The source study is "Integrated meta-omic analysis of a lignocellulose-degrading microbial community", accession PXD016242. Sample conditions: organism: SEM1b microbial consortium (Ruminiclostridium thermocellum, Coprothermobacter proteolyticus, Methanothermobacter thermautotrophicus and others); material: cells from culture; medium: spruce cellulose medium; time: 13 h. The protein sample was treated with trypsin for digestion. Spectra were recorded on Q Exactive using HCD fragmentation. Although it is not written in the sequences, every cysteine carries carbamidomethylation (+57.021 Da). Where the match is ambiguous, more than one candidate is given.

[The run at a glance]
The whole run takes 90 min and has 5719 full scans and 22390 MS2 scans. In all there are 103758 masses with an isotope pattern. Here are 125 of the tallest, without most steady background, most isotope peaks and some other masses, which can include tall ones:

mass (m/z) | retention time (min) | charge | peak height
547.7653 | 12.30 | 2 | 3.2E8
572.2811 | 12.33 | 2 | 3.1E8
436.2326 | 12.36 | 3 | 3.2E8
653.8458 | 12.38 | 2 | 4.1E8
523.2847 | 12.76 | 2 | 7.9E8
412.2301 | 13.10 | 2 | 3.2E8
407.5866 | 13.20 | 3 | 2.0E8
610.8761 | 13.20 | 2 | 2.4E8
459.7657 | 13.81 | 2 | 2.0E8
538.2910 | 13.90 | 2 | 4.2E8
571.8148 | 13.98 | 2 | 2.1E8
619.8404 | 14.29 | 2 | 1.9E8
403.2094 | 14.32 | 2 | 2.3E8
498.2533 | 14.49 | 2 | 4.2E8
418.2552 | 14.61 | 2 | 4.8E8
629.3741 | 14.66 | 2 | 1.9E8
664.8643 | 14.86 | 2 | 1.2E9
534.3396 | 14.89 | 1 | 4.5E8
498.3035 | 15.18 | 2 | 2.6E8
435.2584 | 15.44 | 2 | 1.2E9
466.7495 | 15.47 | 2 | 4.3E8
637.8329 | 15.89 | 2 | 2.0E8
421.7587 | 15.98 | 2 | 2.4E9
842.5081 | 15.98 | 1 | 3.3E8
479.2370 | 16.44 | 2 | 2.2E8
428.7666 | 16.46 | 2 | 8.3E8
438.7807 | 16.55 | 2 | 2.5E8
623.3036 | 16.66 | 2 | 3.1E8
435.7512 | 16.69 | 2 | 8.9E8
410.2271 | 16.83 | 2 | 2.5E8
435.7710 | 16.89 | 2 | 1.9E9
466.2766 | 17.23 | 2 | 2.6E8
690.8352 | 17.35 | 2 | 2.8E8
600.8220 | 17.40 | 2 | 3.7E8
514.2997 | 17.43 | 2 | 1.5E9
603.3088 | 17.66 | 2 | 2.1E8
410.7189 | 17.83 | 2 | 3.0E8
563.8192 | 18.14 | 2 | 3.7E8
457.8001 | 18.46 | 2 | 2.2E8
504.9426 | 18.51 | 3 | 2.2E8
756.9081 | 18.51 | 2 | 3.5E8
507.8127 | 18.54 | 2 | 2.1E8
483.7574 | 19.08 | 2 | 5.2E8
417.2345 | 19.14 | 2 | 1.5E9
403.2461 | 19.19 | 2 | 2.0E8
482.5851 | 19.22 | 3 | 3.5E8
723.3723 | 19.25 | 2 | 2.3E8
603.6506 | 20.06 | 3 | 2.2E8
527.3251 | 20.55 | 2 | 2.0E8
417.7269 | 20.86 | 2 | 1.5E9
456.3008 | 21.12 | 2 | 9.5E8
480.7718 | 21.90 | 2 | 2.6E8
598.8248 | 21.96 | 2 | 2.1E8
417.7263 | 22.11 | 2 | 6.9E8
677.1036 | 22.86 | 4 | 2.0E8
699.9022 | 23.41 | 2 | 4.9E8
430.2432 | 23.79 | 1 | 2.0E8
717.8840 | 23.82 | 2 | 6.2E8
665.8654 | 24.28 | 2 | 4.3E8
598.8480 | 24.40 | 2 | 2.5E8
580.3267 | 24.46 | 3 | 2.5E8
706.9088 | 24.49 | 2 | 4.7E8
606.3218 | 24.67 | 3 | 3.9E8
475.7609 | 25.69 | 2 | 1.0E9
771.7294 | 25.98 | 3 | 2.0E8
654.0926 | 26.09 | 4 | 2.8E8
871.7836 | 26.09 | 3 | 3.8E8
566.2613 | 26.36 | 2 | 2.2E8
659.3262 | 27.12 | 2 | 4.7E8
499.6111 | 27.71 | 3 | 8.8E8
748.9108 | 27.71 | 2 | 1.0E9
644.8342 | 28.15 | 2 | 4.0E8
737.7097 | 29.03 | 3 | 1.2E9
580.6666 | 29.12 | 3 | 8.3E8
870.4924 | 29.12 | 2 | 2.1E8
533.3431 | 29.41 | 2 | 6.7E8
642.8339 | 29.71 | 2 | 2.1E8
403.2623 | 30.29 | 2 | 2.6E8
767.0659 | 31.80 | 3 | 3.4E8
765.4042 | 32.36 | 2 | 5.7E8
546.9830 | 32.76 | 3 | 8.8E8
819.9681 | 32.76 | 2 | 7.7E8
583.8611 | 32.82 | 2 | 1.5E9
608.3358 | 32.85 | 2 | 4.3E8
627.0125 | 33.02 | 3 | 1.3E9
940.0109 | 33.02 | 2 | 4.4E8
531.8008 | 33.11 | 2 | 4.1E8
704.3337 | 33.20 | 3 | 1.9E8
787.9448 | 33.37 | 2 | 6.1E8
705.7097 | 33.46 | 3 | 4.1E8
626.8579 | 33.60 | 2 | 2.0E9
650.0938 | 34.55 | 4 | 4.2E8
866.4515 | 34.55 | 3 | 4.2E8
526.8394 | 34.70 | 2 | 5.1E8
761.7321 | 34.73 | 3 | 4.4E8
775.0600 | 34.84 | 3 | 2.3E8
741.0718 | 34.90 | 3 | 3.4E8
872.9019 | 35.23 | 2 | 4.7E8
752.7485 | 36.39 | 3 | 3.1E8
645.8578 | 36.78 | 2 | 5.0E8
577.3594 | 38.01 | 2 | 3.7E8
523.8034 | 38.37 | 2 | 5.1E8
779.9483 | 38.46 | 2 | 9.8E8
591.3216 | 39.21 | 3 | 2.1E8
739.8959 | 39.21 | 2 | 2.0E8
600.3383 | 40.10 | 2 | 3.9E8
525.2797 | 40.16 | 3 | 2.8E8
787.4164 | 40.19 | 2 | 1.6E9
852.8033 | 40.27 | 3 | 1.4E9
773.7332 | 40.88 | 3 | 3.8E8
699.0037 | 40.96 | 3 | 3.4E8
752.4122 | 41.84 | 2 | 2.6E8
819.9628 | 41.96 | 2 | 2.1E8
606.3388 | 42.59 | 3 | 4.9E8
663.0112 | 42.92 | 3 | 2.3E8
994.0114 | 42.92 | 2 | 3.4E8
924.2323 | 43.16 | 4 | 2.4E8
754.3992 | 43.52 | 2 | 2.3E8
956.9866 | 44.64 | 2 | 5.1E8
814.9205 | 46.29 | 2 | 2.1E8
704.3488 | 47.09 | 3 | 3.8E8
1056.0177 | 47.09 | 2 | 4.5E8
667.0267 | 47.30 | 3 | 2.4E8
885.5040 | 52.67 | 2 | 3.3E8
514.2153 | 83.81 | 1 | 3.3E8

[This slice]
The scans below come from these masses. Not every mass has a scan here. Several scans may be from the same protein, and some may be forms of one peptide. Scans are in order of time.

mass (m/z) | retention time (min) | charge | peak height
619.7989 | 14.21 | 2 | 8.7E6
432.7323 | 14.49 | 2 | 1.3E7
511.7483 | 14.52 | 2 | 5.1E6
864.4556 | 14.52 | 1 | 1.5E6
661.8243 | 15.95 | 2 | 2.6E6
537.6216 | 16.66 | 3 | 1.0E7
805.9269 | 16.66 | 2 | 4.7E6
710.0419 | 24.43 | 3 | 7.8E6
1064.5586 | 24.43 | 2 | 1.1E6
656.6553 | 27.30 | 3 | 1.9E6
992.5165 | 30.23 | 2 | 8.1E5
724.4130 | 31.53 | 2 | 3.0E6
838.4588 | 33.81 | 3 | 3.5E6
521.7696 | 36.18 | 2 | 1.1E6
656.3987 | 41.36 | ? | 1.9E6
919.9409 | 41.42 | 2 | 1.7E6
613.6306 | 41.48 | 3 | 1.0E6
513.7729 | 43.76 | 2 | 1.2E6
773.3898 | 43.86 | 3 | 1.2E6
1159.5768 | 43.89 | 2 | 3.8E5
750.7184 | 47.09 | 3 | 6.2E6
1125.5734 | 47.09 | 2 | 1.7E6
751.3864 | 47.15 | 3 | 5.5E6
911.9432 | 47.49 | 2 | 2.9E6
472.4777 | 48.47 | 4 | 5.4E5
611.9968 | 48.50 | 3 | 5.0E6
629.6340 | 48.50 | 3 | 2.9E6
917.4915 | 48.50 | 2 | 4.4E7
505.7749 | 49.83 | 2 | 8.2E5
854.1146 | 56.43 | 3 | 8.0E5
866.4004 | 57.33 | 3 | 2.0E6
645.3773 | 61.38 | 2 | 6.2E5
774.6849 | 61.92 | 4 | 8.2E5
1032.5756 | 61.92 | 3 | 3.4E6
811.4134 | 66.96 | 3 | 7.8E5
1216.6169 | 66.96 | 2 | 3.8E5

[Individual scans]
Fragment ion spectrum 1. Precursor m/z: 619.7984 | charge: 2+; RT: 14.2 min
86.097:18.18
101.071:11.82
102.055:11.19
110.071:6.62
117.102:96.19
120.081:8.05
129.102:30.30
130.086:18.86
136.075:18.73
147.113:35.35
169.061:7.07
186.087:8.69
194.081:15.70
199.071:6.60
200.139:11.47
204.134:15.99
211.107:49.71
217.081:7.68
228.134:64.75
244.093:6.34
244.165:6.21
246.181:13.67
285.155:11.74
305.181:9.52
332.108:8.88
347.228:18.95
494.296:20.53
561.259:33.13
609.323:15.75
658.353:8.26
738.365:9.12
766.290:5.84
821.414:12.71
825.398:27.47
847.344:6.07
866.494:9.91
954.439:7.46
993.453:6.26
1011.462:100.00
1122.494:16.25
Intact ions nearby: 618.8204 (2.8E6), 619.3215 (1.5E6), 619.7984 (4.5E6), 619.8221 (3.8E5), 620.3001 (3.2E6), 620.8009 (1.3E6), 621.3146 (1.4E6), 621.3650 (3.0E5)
Peptide candidates:
  VQGESEDFTVK - 99%
Peak labels:
  147.113 y1
  246.181 y2
  347.228 y3
  494.296 y4
  609.323 y5
  738.365 y6
  825.398 y7
  954.439 y8
  1011.462 y9
  228.134 b2
  285.155 b3
  129.102 y1-H2O
  130.086 y1-NH3
  993.453 y9-H2O
  1122.494 y10-NH3
  561.259 y10-H2O 2+
  211.107 b2-NH3
  200.139 a2
  186.087 int QG
  199.071 int ES-H2O
  217.081 int ES
  332.108 int SED
  101.071 Imm-Q
  102.055 Imm-E
  120.081 Imm-F

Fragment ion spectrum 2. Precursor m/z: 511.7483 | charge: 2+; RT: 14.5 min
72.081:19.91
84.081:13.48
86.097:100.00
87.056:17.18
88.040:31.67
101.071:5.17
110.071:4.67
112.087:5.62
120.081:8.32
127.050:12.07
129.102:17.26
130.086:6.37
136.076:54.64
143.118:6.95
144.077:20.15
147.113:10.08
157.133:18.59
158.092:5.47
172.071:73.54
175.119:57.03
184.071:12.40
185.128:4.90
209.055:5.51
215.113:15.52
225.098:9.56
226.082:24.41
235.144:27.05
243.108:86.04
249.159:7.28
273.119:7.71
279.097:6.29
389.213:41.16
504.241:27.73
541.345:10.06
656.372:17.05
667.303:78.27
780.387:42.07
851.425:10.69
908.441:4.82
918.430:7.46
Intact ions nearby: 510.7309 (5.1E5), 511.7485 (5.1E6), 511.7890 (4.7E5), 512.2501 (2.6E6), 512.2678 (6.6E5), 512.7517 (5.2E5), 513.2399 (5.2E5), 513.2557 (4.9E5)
Peptide candidates:
  NGAIYDVDR - 99%
Peak labels:
  175.119 y1
  389.213 y3
  504.241 y4
  667.303 y5
  780.387 y6
  851.425 y7
  908.441 y8
  172.071 b2
  243.108 b3
  158.092 y1-NH3
  273.119 y2-NH3
  225.098 b3-H2O
  226.082 b3-NH3
  87.056 a1
  144.077 a2
  215.113 a3
  157.133 int AI-CO
  185.128 int AI
  279.097 int YD
  72.081 Imm-V
  86.097 Imm-L/I
  88.040 Imm-D
  112.087 Imm-R-NH3
  136.076 Imm-Y

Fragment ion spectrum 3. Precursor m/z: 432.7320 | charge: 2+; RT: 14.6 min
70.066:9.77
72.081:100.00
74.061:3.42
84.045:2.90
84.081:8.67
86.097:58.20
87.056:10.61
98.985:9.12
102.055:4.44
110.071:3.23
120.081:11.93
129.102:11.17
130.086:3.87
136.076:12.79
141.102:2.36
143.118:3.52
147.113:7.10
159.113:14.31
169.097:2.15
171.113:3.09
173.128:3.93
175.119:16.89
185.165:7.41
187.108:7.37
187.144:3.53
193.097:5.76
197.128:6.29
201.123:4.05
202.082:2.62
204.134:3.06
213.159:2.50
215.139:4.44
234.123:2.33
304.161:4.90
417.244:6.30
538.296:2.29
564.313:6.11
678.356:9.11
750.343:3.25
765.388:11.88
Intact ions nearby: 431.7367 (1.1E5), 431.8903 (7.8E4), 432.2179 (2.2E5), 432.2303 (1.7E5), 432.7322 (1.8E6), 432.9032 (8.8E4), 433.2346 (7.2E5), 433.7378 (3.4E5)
Peptide candidates:
  VSNFIER - 99%
Peak labels:
  175.119 y1
  304.161 y2
  417.244 y3
  564.313 y4
  678.356 y5
  765.388 y6
  187.108 b2
  169.097 b2-H2O
  159.113 a2
  202.082 int SN
  72.081 Imm-V
  84.045 Imm-E-H2O
  86.097 Imm-L/I
  87.056 Imm-N
  102.055 Imm-E
  120.081 Imm-F

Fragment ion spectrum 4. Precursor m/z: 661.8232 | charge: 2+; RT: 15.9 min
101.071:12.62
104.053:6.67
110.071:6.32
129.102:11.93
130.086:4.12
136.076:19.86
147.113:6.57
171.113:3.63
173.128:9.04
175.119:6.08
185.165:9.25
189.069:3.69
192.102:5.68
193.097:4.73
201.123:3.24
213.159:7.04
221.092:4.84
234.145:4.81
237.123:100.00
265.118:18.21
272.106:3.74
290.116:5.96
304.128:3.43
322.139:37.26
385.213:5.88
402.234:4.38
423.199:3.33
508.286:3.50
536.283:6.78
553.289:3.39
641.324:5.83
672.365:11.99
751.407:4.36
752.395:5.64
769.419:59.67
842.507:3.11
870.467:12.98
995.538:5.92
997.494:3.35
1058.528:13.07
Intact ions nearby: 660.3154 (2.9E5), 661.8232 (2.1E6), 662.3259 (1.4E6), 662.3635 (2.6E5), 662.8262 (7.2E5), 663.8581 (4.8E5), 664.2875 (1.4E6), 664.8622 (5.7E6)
Peptide candidates:
  TYGMTPPNNLSK - 99%
Peak labels:
  147.113 y1
  234.145 y2
  672.365 y6
  769.419 y7
  385.213 y7 2+
  870.467 y8
  1058.528 y10
  265.118 b2
  322.139 b3
  129.102 y1-H2O
  130.086 y1-NH3
  751.407 y7-H2O
  752.395 y7-NH3
  304.128 b3-H2O
  237.123 a2
  173.128 int LS-CO
  189.069 int GM
  193.097 int YG-CO
  201.123 int LS
  221.092 int YG
  272.106 int GMT-H2O
  290.116 int GMT
  423.199 int PPNN
  536.283 int PPNNL
  104.053 Imm-M
  136.076 Imm-Y

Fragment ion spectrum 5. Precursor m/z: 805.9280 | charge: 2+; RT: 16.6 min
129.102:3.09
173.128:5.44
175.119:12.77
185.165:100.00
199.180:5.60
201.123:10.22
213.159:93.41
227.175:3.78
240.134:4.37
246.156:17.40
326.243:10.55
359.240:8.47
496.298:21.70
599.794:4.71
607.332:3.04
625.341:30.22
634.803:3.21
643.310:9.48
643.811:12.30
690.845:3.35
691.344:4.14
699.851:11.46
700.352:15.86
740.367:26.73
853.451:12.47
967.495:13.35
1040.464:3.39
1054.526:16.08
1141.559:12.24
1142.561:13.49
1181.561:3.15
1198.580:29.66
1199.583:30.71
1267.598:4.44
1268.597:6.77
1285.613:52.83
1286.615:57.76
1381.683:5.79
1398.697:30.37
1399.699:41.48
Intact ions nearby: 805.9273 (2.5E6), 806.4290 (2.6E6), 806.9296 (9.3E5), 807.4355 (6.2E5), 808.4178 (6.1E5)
Peptide candidates:
  VILSGSSNIDEHIAR - 99%
Peak labels:
  175.119 y1
  246.156 y2
  359.240 y3
  496.298 y4
  625.341 y5
  740.367 y6
  853.451 y7
  967.495 y8
  1054.526 y9
  1141.559 y10
  1198.580 y11
  599.794 y11 2+
  1285.613 y12
  643.310 y12 2+
  1398.697 y13
  699.851 y13 2+
  213.159 b2
  326.243 b3
  607.332 y5-H2O
  1181.561 y11-NH3
  1267.598 y12-H2O
  690.845 y13-H2O 2+
  691.344 y13-NH3 2+
  185.165 a2
  173.128 int LS-CO
  199.180 int IL-CO
  201.123 int LS
  227.175 int IL
  643.811 y12 2+ iso1
  700.352 y13 2+ iso1
  1142.561 y10 iso1
  1199.583 y11 iso1
  1268.597 y12-H2O iso1
  1286.615 y12 iso1
  1399.699 y13 iso1

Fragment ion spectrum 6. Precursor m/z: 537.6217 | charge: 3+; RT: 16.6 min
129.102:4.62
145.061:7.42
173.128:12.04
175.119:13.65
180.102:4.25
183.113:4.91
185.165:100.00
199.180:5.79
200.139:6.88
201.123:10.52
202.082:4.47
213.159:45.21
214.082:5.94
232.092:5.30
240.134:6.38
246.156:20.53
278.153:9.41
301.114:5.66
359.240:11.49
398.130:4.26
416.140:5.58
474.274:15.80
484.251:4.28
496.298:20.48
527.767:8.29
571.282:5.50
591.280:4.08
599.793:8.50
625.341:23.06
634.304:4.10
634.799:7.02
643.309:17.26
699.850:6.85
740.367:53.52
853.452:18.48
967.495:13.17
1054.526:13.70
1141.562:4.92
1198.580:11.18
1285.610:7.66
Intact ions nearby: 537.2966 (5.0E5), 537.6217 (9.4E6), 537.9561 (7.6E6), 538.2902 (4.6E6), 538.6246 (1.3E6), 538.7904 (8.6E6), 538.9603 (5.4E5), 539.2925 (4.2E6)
The same neutral mass as scan 5, at another charge and at about the same time. Shared peaks include scan 5's y8, y9, y10, y11, y11 2+, y12, y12 2+ and y13 2+.
Peptide candidates:
  VILSGSSNIDEHIAR - 99%
Peak labels:
  175.119 y1
  246.156 y2
  359.240 y3
  496.298 y4
  625.341 y5
  740.367 y6
  853.452 y7
  967.495 y8
  484.251 y8 2+
  1054.526 y9
  527.767 y9 2+
  1141.562 y10
  571.282 y10 2+
  1198.580 y11
  599.793 y11 2+
  1285.610 y12
  643.309 y12 2+
  699.850 y13 2+
  213.159 b2
  591.280 y11-NH3 2+
  634.304 y12-H2O 2+
  634.799 y12-NH3 2+
  185.165 a2
  145.061 int SG
  173.128 int LS-CO
  183.113 int LS-H2O
  201.123 int LS
  202.082 int SN
  214.082 int SGS-H2O
  232.092 int SGS

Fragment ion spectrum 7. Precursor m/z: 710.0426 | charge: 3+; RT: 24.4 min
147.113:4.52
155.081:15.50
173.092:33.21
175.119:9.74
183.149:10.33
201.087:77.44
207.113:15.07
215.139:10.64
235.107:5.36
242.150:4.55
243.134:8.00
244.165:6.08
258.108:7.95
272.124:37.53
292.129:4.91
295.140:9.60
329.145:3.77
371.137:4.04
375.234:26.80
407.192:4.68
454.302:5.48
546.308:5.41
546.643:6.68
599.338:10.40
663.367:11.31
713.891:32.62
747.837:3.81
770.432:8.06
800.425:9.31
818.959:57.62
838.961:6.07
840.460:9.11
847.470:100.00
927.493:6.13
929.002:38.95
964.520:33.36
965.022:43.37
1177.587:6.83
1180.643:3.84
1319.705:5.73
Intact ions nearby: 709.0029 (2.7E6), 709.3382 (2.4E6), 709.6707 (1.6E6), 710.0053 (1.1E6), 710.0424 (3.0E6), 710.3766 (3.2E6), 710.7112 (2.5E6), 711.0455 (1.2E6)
Peptide candidates:
  AEAYGPITQGLARPVNDLSR - 99%
Peak labels:
  175.119 y1
  375.234 y3
  800.425 y7
  599.338 y11 2+
  663.367 y12 2+
  713.891 y13 2+
  770.432 y14 2+
  818.959 y15 2+
  847.470 y16 2+
  929.002 y17 2+
  964.520 y18 2+
  201.087 b2
  272.124 b3
  1180.643 y11-NH3
  838.961 y16-NH3 2+
  173.092 a2
  155.081 int GP
  207.113 int AY-CO
  215.139 int IT
  235.107 int AY
  242.150 int GLA
  292.129 int AYG
  329.145 int VND
  965.022 y18 2+ iso1

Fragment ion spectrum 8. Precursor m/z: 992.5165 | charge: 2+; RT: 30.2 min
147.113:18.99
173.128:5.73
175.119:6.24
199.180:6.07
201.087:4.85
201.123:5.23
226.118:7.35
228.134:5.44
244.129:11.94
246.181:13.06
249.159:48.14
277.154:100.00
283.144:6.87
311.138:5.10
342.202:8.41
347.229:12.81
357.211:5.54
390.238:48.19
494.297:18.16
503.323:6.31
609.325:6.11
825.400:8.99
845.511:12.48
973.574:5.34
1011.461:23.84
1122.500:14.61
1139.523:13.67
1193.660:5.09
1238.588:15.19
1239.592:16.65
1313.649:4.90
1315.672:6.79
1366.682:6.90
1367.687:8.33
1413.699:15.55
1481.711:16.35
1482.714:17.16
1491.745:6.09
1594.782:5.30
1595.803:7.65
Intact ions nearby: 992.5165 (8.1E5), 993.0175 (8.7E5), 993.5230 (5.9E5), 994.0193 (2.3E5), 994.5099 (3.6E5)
Compared with scan 1, this peptide measures about 745.44 Da heavier. Recurring here: scan 1's y1, y2, y3, y4, y5, y7 and y9. Moved by the same mass: scan 1's b2 to 973.574 (b8 here).
Peptide candidates:
  IYLIDKVQGESEDFTVK - 99%
Peak labels:
  147.113 y1
  246.181 y2
  347.229 y3
  494.297 y4
  609.325 y5
  825.400 y7
  1011.461 y9
  1139.523 y10
  1238.588 y11
  1366.682 y12
  1481.711 y13
  1594.782 y14
  277.154 b2
  390.238 b3
  503.323 b4
  845.511 b7
  973.574 b8
  1122.500 y10-NH3
  249.159 a2
  173.128 int TV-CO
  201.123 int TV
  228.134 int VQ
  244.129 int DK
  342.202 int LID
  357.211 int IDK
  1239.592 y11 iso1
  1367.687 y12 iso1
  1482.714 y13 iso1

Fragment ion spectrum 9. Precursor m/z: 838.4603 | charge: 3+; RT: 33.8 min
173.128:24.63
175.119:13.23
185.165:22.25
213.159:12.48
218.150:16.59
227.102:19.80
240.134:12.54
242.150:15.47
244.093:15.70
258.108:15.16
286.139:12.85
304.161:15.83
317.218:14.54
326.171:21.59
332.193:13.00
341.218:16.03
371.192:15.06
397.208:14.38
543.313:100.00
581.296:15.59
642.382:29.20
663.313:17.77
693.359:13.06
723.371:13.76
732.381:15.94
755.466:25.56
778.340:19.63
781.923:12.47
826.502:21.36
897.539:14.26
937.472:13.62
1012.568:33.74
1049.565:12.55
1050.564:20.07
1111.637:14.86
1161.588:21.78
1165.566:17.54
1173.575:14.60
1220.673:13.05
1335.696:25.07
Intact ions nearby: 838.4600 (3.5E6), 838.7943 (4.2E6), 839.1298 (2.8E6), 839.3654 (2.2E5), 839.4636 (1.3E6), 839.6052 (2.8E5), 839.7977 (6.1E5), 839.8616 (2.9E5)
Peptide candidates:
  EKAPHLAIDGELQVDAAIVPEVAK - 90%
Peak labels:
  218.150 y2
  317.218 y3
  543.313 y5
  642.382 y6
  755.466 y7
  826.502 y8
  897.539 y9
  1012.568 y10
  1111.637 y11
  1161.588 b11
  581.296 b11 2+
  240.134 b2-H2O
  693.359 b13-NH3 2+
  185.165 int IV-CO
  213.159 int IV
  227.102 int PE
  242.150 int LQ
  258.108 int DAA
  286.139 int IDG
  326.171 int VPE
  341.218 int LQV
  371.192 int ELQ
  397.208 int PEVA

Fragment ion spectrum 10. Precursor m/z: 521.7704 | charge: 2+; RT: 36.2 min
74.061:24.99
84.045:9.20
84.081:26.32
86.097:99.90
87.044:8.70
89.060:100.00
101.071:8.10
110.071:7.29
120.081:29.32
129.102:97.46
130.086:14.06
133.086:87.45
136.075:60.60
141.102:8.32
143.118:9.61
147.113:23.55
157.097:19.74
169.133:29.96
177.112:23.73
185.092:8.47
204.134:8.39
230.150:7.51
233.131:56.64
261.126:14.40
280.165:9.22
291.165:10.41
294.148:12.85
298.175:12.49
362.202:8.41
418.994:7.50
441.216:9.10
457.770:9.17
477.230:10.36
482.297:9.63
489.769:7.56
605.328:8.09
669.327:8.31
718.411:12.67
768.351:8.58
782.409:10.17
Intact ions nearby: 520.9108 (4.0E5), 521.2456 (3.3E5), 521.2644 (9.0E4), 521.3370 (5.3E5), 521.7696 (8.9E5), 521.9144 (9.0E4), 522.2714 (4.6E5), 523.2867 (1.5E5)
Peptide candidates:
  M[Oxidation]LLDLFM[Oxidation]K - 99%
Peak labels:
  147.113 y1
  294.148 y2
  441.216 y3
  669.327 y5
  782.409 y6
  261.126 b2
  129.102 y1-H2O
  130.086 y1-NH3
  230.150 y2-CH4SO
  605.328 y5-CH4SO
  718.411 y6-CH4SO
  233.131 a2
  489.769 parent-CH4SO 2+
  84.081 Imm-K-NH3
  86.097 Imm-L/I
  120.081 Imm-F

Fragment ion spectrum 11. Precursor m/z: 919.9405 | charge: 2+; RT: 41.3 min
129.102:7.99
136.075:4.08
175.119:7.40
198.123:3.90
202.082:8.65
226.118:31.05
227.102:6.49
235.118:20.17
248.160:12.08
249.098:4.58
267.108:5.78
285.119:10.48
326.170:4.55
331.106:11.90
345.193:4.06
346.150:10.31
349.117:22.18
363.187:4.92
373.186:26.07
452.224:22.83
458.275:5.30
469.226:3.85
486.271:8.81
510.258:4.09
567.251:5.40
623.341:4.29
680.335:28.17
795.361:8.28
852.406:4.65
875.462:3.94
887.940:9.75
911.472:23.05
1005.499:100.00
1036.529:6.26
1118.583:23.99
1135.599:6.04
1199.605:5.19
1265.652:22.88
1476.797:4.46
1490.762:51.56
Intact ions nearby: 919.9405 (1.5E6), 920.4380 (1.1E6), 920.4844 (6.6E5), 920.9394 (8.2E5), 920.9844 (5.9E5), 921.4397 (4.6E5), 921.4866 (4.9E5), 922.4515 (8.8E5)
Peptide candidates:
  NSM[Oxidation]PQFLPIDIDNYR - 99%
Peak labels:
  175.119 y1
  452.224 y3
  567.251 y4
  680.335 y5
  795.361 y6
  1005.499 y8
  1118.583 y9
  1265.652 y10
  1490.762 y12
  202.082 b2
  349.117 b3
  285.119 b3-CH4SO
  331.106 b3-H2O
  887.940 parent-CH4SO 2+
  198.123 int PQ-CO
  226.118 int PQ
  326.170 int PID
  373.186 int PQF
  486.271 int PQFL
  136.075 Imm-Y

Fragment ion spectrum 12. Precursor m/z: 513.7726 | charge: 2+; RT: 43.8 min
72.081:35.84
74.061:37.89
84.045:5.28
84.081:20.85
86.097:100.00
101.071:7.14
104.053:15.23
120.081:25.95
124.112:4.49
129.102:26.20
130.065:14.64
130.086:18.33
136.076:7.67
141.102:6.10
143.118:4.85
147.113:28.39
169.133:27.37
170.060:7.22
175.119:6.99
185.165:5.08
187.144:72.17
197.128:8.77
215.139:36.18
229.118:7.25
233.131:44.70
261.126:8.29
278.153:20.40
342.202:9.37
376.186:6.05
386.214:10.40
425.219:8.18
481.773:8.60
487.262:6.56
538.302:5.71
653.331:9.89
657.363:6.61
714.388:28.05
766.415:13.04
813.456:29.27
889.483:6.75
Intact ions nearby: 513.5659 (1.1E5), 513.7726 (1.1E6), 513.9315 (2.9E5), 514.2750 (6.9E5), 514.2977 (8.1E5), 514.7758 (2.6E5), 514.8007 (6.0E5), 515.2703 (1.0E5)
Relative to scan 10, this peptide measures about 16.00 Da lighter. The peaks in common include scan 10's b2 and y1. Moved by the same mass: that scan's y2 to 278.153, y3 to 425.219, y5 to 653.331, y6 to 766.415.
Peptide candidates:
  M[Oxidation]LLDLFMK - 99%
Peak labels:
  147.113 y1
  278.153 y2
  425.219 y3
  538.302 y4
  653.331 y5
  766.415 y6
  261.126 b2
  129.102 y1-H2O
  130.086 y1-NH3
  197.128 b2-CH4SO
  233.131 a2
  481.773 parent-CH4SO 2+
  342.202 int LLD
  376.186 int DLF
  84.081 Imm-K-NH3
  86.097 Imm-L/I
  104.053 Imm-M
  120.081 Imm-F

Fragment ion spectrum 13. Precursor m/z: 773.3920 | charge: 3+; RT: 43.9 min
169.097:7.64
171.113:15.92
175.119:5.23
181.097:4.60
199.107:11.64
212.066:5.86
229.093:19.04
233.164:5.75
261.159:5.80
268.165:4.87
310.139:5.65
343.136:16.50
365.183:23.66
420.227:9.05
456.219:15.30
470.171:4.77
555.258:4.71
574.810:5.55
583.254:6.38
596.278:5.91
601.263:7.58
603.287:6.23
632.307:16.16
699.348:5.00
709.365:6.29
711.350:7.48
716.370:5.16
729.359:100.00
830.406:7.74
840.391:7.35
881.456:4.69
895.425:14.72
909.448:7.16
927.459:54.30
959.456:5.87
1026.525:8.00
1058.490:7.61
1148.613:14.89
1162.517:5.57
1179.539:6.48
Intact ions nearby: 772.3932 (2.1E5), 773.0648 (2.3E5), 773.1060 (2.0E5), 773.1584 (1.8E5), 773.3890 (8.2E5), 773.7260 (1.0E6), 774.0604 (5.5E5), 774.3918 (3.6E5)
Peptide candidates:
  NNNIFIENYGIVPTPPDCIK - 99%
Peak labels:
  420.227 y3
  632.307 y5
  729.359 y6
  365.183 y6 2+
  830.406 y7
  927.459 y8
  1026.525 y9
  229.093 b2
  343.136 b3
  456.219 b4
  603.287 b5
  716.370 b6
  959.456 b8
  1179.539 b10
  711.350 y6-H2O
  909.448 y8-H2O
  212.066 b2-NH3
  699.348 b6-NH3
  1162.517 b10-NH3
  171.113 int GI
  181.097 int PT-H2O
  199.107 int PT
  233.164 int IF-CO
  261.159 int IF
  310.139 int PPD
  470.171 int PPDC
  583.254 int PPDCI

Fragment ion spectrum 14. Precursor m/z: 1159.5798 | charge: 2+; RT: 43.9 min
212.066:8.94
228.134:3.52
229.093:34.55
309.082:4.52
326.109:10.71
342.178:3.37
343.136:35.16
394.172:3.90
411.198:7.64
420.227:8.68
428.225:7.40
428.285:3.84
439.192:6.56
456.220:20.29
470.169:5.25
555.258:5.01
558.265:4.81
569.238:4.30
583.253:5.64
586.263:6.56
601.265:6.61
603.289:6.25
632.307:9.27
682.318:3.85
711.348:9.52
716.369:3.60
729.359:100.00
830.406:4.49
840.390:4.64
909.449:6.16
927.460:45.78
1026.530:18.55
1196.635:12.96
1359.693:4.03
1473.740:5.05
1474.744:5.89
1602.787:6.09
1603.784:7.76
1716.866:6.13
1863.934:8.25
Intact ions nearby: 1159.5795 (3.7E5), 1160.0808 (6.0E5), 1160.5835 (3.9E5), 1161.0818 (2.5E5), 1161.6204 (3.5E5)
The same neutral mass as scan 13, at another charge and at about the same time. Recurring here: scan 13's b5, b6, y3, y5, y6, y7, y8 and y9.
Peptide candidates:
  NNNIFIENYGIVPTPPDCIK - 99%
Peak labels:
  420.227 y3
  632.307 y5
  729.359 y6
  830.406 y7
  927.460 y8
  1026.530 y9
  1196.635 y11
  1359.693 y12
  1473.740 y13
  1602.787 y14
  229.093 b2
  343.136 b3
  456.220 b4
  603.289 b5
  716.369 b6
  711.348 y6-H2O
  909.449 y8-H2O
  212.066 b2-NH3
  326.109 b3-NH3
  439.192 b4-NH3
  586.263 b5-NH3
  428.225 a4
  228.134 int NI
  342.178 int NNI
  470.169 int PPDC
  583.253 int PPDCI
  1474.744 y13 iso1
  1603.784 y14 iso1

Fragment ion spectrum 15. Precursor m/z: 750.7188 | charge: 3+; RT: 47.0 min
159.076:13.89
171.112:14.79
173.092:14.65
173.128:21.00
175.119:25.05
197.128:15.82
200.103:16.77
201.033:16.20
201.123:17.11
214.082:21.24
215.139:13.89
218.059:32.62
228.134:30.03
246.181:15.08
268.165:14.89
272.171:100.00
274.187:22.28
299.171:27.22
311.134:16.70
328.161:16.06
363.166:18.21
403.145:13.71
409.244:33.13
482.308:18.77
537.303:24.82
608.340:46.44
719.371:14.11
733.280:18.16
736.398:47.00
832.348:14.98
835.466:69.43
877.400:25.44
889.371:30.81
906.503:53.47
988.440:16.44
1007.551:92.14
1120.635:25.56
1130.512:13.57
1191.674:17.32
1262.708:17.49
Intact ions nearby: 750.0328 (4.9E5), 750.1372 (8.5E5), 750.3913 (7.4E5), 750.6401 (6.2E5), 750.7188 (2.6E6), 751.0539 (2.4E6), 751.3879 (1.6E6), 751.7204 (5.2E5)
Peptide candidates:
  GCSAEDIVGVAAITAVQAQYVK - 99%
Peak labels:
  246.181 y2
  409.244 y3
  537.303 y4
  608.340 y5
  736.398 y6
  835.466 y7
  906.503 y8
  1007.551 y9
  1120.635 y10
  1191.674 y11
  1262.708 y12
  218.059 b2
  733.280 b7
  832.348 b8
  889.371 b9
  988.440 b10
  1130.512 b12
  719.371 y6-NH3
  159.076 int SA
  171.112 int VA
  173.092 int TA
  197.128 int IT-H2O
  200.103 int QA
  215.139 int IT
  228.134 int VQ
  299.171 int AVQ
  328.161 int QAQ
  363.166 int AQY
  403.145 int SAED

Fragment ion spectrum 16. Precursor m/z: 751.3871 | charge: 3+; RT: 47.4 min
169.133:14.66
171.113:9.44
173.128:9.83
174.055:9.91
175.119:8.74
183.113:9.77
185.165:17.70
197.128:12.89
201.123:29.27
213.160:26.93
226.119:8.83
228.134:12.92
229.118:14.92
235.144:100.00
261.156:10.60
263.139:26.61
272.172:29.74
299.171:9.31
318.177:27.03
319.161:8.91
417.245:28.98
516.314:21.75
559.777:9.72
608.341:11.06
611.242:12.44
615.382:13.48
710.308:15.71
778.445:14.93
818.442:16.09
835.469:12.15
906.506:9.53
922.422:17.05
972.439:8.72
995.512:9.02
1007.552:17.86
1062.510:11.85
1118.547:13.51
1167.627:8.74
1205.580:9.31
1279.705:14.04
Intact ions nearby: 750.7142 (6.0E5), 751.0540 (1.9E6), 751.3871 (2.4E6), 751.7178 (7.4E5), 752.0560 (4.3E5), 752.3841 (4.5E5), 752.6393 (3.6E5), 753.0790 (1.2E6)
Peptide candidates:
  GCSAEDIVGVAAITAVQAQYVK isolated at M+2 - 60%
Peak labels:
  608.341 y5
  835.469 y7
  906.506 y8
  1007.552 y9
  818.442 y7-NH3

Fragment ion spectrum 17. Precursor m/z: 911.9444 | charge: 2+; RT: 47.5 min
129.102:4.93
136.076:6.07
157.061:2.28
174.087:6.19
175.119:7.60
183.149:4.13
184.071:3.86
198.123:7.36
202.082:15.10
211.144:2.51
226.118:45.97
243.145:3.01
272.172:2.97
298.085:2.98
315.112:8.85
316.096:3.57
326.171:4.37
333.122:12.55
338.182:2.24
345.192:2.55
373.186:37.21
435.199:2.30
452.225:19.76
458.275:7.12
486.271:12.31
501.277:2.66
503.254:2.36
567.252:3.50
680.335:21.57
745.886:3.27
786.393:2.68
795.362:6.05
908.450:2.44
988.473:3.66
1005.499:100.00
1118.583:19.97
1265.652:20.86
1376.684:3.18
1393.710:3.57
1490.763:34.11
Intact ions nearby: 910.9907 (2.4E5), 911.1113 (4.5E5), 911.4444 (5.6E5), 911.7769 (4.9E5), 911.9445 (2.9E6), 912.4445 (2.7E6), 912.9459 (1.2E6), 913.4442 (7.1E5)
Compared with scan 11, the neutral mass is about 15.99 Da lighter. Recurring here: scan 11's y3, y4, y5, y6, y8, y9, y10 and y12. Shifted by that mass: that scan's b3 to 333.122.
Peptide candidates:
  NSMPQFLPIDIDNYR - 99%
Peak labels:
  175.119 y1
  338.182 y2
  452.225 y3
  567.252 y4
  680.335 y5
  795.362 y6
  908.450 y7
  1005.499 y8
  503.254 y8 2+
  1118.583 y9
  1265.652 y10
  1393.710 y11
  1490.763 y12
  745.886 y12 2+
  202.082 b2
  333.122 b3
  435.199 y3-NH3
  988.473 y8-NH3
  1376.684 y11-NH3
  184.071 b2-H2O
  315.112 b3-H2O
  316.096 b3-NH3
  174.087 a2
  183.149 int LP-CO
  198.123 int PQ-CO
  211.144 int LP
  226.118 int PQ
  326.171 int PID
  373.186 int PQF
  486.271 int PQFL
  136.076 Imm-Y

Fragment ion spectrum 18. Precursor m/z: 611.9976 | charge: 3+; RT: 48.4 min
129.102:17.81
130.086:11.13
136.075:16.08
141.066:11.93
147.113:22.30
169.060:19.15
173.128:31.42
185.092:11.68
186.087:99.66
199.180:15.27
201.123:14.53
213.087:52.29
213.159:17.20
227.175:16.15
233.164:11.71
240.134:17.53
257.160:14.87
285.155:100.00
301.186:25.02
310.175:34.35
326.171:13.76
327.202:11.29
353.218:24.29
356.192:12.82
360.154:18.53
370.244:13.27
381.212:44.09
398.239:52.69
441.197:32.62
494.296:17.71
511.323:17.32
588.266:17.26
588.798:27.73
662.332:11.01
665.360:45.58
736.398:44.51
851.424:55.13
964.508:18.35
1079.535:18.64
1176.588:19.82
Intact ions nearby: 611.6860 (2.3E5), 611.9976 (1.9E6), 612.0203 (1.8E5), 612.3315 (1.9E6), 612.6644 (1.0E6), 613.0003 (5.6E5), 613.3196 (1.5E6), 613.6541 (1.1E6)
Peptide candidates:
  ANVLIFPDLDAGNIAYK - 99%
Peak labels:
  147.113 y1
  310.175 y2
  381.212 y3
  494.296 y4
  665.360 y6
  736.398 y7
  851.424 y8
  964.508 y9
  1079.535 y10
  1176.588 y11
  588.798 y11 2+
  662.332 y12 2+
  186.087 b2
  285.155 b3
  398.239 b4
  511.323 b5
  129.102 y1-H2O
  130.086 y1-NH3
  169.060 b2-NH3
  257.160 a3
  370.244 a4
  185.092 int PD-CO
  199.180 int LI-CO
  213.087 int PD
  213.159 int VL
  227.175 int LI
  326.171 int PDL
  327.202 int NVL
  356.192 int AGNI
  360.154 int FPD
  441.197 int PDLD
  136.075 Imm-Y

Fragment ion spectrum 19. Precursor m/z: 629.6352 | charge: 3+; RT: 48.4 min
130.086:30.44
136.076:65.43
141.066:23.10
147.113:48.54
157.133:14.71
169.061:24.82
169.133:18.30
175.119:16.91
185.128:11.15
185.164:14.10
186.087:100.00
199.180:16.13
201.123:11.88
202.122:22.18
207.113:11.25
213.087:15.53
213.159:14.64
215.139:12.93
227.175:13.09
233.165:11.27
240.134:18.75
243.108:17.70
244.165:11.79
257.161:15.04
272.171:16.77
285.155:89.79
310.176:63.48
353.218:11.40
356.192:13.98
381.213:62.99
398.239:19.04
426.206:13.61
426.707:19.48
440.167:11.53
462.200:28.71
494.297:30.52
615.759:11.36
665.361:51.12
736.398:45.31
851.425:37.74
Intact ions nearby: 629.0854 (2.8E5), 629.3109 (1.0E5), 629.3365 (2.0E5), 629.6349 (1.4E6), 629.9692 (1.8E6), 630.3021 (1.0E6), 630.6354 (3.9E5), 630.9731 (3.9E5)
Compared with scan 18, the neutral mass is about 52.91 Da heavier. Recurring here: that scan's b4, y1, y2, y3, y4, y6, y7 and y8.
Peptide candidates:
  ANVLIFPDLDAGNIAYK with an iron(III) ion in place of three protons (+52.911 Da); the site is not settled - 90%
Peak labels:
  147.113 y1
  310.176 y2
  381.213 y3
  494.297 y4
  665.361 y6
  736.398 y7
  851.425 y8
  186.087 b2
  285.155 b3
  398.239 b4
  130.086 y1-NH3
  169.061 b2-NH3
  257.161 a3
  157.133 int IA-CO
  185.128 int IA
  185.164 int VL-CO
  199.180 int LI-CO
  213.159 int VL
  227.175 int LI
  243.108 int AGN
  356.192 int AGNI
  136.076 Imm-Y

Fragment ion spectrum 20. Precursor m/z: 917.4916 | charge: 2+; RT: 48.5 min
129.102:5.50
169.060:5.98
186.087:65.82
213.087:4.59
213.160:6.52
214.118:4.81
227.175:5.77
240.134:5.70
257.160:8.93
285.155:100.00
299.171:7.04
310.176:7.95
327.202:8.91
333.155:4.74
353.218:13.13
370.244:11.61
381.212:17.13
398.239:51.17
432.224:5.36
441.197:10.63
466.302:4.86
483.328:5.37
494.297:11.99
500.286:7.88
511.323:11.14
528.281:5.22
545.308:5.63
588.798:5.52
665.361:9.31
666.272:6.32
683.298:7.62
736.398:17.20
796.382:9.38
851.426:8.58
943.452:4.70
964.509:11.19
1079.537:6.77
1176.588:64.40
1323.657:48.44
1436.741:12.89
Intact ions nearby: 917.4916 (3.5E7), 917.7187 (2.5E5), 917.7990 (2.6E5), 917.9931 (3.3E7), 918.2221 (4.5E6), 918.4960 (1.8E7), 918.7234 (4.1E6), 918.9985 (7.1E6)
The same neutral mass as scan 18, in a different charge state and at about the same time. Shared peaks include that scan's y4, y6, y7, y8, y9, y10, y11 and y11 2+.
Peptide candidates:
  ANVLIFPDLDAGNIAYK - 99%
Peak labels:
  310.176 y2
  381.212 y3
  494.297 y4
  665.361 y6
  736.398 y7
  851.426 y8
  964.509 y9
  1079.537 y10
  1176.588 y11
  588.798 y11 2+
  1323.657 y12
  1436.741 y13
  186.087 b2
  285.155 b3
  398.239 b4
  511.323 b5
  129.102 y1-H2O
  169.060 b2-NH3
  257.160 a3
  370.244 a4
  483.328 a5
  213.087 int PD
  213.160 int VL
  214.118 int NV
  227.175 int LI
  299.171 int NIA
  327.202 int NVL
  441.197 int PDLD

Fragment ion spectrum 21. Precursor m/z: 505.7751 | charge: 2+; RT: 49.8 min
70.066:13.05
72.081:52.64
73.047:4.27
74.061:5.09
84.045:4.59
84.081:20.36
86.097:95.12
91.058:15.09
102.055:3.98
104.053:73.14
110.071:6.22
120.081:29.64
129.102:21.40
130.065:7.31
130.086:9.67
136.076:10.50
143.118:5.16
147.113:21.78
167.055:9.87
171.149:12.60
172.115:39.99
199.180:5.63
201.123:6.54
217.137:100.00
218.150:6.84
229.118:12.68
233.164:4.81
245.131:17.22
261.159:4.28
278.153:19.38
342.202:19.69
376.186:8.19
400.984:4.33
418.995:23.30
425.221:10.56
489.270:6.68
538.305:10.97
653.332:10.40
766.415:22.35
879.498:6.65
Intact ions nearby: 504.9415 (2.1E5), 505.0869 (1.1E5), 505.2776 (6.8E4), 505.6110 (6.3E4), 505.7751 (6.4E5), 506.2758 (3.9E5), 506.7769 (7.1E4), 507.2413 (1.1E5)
Relative to scan 12, this peptide measures about 16.00 Da lighter. Shared peaks include scan 12's y1, y2, y3, y4, y5 and y6. Shifted by that mass: scan 12's b2 to 245.131.
Peptide candidates:
  MLLDLFMK - 99%
Peak labels:
  147.113 y1
  278.153 y2
  425.221 y3
  538.305 y4
  653.332 y5
  766.415 y6
  879.498 y7
  245.131 b2
  129.102 y1-H2O
  130.086 y1-NH3
  217.137 a2
  201.123 int LD-CO
  229.118 int LD
  233.164 int LF-CO
  261.159 int LF
  342.202 int LLD
  376.186 int DLF
  489.270 int LDLF
  84.081 Imm-K-NH3
  86.097 Imm-L/I
  104.053 Imm-M
  120.081 Imm-F

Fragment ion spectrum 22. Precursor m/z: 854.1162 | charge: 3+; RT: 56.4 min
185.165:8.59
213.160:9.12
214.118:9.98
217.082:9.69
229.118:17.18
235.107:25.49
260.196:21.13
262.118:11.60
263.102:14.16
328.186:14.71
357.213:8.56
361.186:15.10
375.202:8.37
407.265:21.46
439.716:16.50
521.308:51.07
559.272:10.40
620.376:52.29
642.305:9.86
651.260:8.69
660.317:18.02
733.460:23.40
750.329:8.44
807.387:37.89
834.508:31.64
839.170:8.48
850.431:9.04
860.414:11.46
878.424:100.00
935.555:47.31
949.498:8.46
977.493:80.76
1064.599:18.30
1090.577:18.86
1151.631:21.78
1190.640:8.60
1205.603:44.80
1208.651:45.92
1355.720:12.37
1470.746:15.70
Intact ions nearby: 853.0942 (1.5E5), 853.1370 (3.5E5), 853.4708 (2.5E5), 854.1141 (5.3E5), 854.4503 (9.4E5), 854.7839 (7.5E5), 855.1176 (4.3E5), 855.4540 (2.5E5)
Peptide candidates:
  KVESDTFAVLDFGSETTIVNFLK - 90%
Peak labels:
  260.196 y2
  407.265 y3
  521.308 y4
  620.376 y5
  733.460 y6
  834.508 y7
  935.555 y8
  1064.599 y9
  1151.631 y10
  1208.651 y11
  1355.720 y12
  1470.746 y13
  357.213 b3
  559.272 b5
  660.317 b6
  807.387 b7
  878.424 b8
  439.716 b8 2+
  977.493 b9
  1090.577 b10
  1205.603 b11
  1190.640 y11-H2O
  642.305 b6-H2O
  860.414 b8-H2O
  850.431 a8
  949.498 a9
  185.165 int VL-CO
  213.160 int VL
  214.118 int VN
  217.082 int ES
  229.118 int VE
  235.107 int DF-CO
  262.118 int NF
  263.102 int DF
  328.186 int VLD
  361.186 int VNF
  375.202 int NFL

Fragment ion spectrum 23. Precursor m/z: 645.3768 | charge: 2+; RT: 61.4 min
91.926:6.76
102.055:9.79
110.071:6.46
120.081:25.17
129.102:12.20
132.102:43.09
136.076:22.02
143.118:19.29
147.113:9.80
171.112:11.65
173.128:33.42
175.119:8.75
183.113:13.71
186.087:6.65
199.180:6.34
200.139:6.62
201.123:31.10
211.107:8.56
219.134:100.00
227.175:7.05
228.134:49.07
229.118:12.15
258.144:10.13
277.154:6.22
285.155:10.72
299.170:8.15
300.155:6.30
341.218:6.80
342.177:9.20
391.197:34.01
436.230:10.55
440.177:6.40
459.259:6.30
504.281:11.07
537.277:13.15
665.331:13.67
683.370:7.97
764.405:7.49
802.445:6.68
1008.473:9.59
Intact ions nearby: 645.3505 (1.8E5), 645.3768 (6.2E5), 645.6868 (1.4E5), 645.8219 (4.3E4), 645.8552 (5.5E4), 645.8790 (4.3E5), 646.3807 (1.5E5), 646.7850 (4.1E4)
Peptide candidates:
  LNYLINAVGISL - 99%
Peak labels:
  132.102 y1
  219.134 y2
  228.134 b2
  391.197 b3
  504.281 b4
  802.445 b7
  201.123 y2-H2O
  211.107 b2-NH3
  200.139 a2
  143.118 int AV-CO
  171.112 int AV
  186.087 int NA
  199.180 int LI-CO
  227.175 int LI
  258.144 int GIS
  277.154 int YL
  285.155 int NAV
  299.170 int INA
  341.218 int LIN
  342.177 int NAVG
  136.076 Imm-Y

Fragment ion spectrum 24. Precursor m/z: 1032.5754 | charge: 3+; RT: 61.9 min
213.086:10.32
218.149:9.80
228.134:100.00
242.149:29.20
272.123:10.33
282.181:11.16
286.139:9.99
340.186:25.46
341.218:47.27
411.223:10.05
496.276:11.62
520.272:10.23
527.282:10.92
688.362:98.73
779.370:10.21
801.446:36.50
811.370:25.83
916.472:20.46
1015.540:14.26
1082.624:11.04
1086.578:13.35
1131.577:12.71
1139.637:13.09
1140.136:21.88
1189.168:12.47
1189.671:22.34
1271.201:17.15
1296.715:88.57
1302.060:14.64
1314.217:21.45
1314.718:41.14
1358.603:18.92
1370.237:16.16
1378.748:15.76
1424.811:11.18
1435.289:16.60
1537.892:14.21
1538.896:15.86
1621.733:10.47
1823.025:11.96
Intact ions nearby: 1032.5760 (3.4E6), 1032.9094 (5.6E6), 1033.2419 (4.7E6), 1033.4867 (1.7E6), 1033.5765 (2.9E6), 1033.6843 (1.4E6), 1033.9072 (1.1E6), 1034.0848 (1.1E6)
Peptide candidates:
  NILQSYVDVLQGLDLKPLAVDIPANSTAK - 99%
Peak labels:
  218.149 y2
  520.272 y5
  688.362 y7
  801.446 y8
  916.472 y9
  1015.540 y10
  1086.578 y11
  1296.715 y13
  1424.811 y14
  1537.892 y15
  1823.025 y18
  1139.637 y22 2+
  1189.168 y23 2+
  1314.217 y25 2+
  228.134 b2
  341.218 b3
  242.149 int LQ
  282.181 int PLA
  286.139 int GLD
  496.276 int PLAVD
  1140.136 y22 2+ iso1
  1189.671 y23 2+ iso1
  1314.718 y25 2+ iso1
  1538.896 y15 iso1

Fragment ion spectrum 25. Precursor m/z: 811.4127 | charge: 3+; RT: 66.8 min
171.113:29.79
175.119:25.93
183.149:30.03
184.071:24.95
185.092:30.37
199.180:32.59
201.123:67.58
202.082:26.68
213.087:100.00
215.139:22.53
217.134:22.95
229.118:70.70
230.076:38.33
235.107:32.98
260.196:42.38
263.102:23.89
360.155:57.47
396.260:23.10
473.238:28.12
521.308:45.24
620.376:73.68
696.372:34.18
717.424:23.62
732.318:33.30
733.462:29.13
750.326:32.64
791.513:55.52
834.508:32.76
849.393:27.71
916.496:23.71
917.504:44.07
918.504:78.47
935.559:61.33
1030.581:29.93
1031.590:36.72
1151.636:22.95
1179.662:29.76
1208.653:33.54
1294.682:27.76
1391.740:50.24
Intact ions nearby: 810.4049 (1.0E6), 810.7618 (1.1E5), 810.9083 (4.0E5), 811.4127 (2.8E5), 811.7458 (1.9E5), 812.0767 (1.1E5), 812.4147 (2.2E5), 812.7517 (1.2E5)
Compared with scan 22, this peptide measures about 128.11 Da lighter. Recurring here: that scan's y2, y4, y5, y6, y7, y8, y10 and y11. Shifted by that mass: that scan's b8 to 750.326 (b7 here), b9 to 849.393 (b8 here).
Peptide candidates:
  VESDTFAVLDFGSETTIVNFLK - 99%
Peak labels:
  260.196 y2
  521.308 y4
  620.376 y5
  733.462 y6
  834.508 y7
  935.559 y8
  1151.636 y10
  1208.653 y11
  229.118 b2
  750.326 b7
  849.393 b8
  732.318 b7-H2O
  201.123 a2

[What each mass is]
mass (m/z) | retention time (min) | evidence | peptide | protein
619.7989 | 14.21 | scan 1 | VQGESEDFTVK | Type IV pilus assembly protein PilM (A3DD62)
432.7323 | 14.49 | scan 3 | VSNFIER | Type IV pilus assembly protein PilM (A3DD62)
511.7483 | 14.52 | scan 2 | NGAIYDVDR | Type IV pilus assembly protein PilM (A3DD62)
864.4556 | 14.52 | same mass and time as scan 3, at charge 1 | VSNFIER | Type IV pilus assembly protein PilM (A3DD62)
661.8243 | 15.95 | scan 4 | TYGMTPPNNLSK | Type IV pilus assembly protein PilM (A3DD62)
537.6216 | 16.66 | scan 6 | VILSGSSNIDEHIAR | Type IV pilus assembly protein PilM (A3DD62)
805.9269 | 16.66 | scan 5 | VILSGSSNIDEHIAR | Type IV pilus assembly protein PilM (A3DD62)
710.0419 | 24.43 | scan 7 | AEAYGPITQGLARPVNDLSR | pta
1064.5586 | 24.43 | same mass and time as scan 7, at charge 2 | AEAYGPITQGLARPVNDLSR | pta
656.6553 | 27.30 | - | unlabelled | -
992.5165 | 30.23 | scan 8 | IYLIDKVQGESEDFTVK | Type IV pilus assembly protein PilM (A3DD62)
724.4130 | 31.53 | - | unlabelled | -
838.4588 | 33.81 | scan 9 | EKAPHLAIDGELQVDAAIVPEVAK | pta
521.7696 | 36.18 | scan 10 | M[Oxidation]LLDLFM[Oxidation]K | Type IV pilus assembly protein PilM (A3DD62)
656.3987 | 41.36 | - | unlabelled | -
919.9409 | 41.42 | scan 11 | NSM[Oxidation]PQFLPIDIDNYR | Type IV pilus assembly protein PilM (A3DD62)
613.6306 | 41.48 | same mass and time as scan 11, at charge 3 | NSM[Oxidation]PQFLPIDIDNYR | Type IV pilus assembly protein PilM (A3DD62)
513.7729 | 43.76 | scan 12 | M[Oxidation]LLDLFMK | Type IV pilus assembly protein PilM (A3DD62)
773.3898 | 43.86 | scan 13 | NNNIFIENYGIVPTPPDCIK | Type IV pilus assembly protein PilM (A3DD62)
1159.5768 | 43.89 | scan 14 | NNNIFIENYGIVPTPPDCIK | Type IV pilus assembly protein PilM (A3DD62)
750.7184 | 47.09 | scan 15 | GCSAEDIVGVAAITAVQAQYVK | pta
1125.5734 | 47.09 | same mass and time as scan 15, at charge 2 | GCSAEDIVGVAAITAVQAQYVK | pta
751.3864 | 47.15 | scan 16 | GCSAEDIVGVAAITAVQAQYVK isolated at M+2 (uncertain) | pta, if the peptide is right
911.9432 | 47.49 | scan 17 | NSMPQFLPIDIDNYR | Type IV pilus assembly protein PilM (A3DD62)
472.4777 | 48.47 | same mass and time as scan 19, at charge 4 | ANVLIFPDLDAGNIAYK plus an iron(III) ion in place of three protons (+52.911 Da), site not determined | pta
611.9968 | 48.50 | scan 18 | ANVLIFPDLDAGNIAYK | pta
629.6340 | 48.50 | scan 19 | ANVLIFPDLDAGNIAYK + an iron(III) ion in place of three protons (+52.911 Da) (site open) | pta
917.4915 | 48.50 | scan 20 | ANVLIFPDLDAGNIAYK | pta
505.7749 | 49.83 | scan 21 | MLLDLFMK | Type IV pilus assembly protein PilM (A3DD62)
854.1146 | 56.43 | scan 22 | KVESDTFAVLDFGSETTIVNFLK | Type IV pilus assembly protein PilM (A3DD62)
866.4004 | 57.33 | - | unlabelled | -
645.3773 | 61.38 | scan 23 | LNYLINAVGISL | Type IV pilus assembly protein PilM (A3DD62)
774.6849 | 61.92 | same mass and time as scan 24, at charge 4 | NILQSYVDVLQGLDLKPLAVDIPANSTAK | Type IV pilus assembly protein PilM (A3DD62)
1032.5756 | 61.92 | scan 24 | NILQSYVDVLQGLDLKPLAVDIPANSTAK | Type IV pilus assembly protein PilM (A3DD62)
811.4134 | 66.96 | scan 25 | VESDTFAVLDFGSETTIVNFLK | Type IV pilus assembly protein PilM (A3DD62)
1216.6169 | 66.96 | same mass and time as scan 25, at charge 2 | VESDTFAVLDFGSETTIVNFLK | Type IV pilus assembly protein PilM (A3DD62)

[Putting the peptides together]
- Scans 1, 2, 3, 4, 5, 6, 8, 10, 11, 12, 13, 14, 17, 21, 22, 23, 24 and 25: 13 peptides of Type IV pilus assembly protein PilM (Cthe_0656, A3DD62, Acetivibrio thermocellus). These scans cover residues 1-8, 32-60, 92-123, 150-178, 200-222, 231-245, 260-271, 281-287 and 357-368 of its 368 residues.
- Scans 7, 9, 15, 18, 19 and 20: 4 peptides of Phosphate acetyltransferase (pta, O52593, Acetivibrio thermocellus). These scans cover residues 231-254, 266-282 and 290-331 of its 332 residues. Scan 16 may belong here too.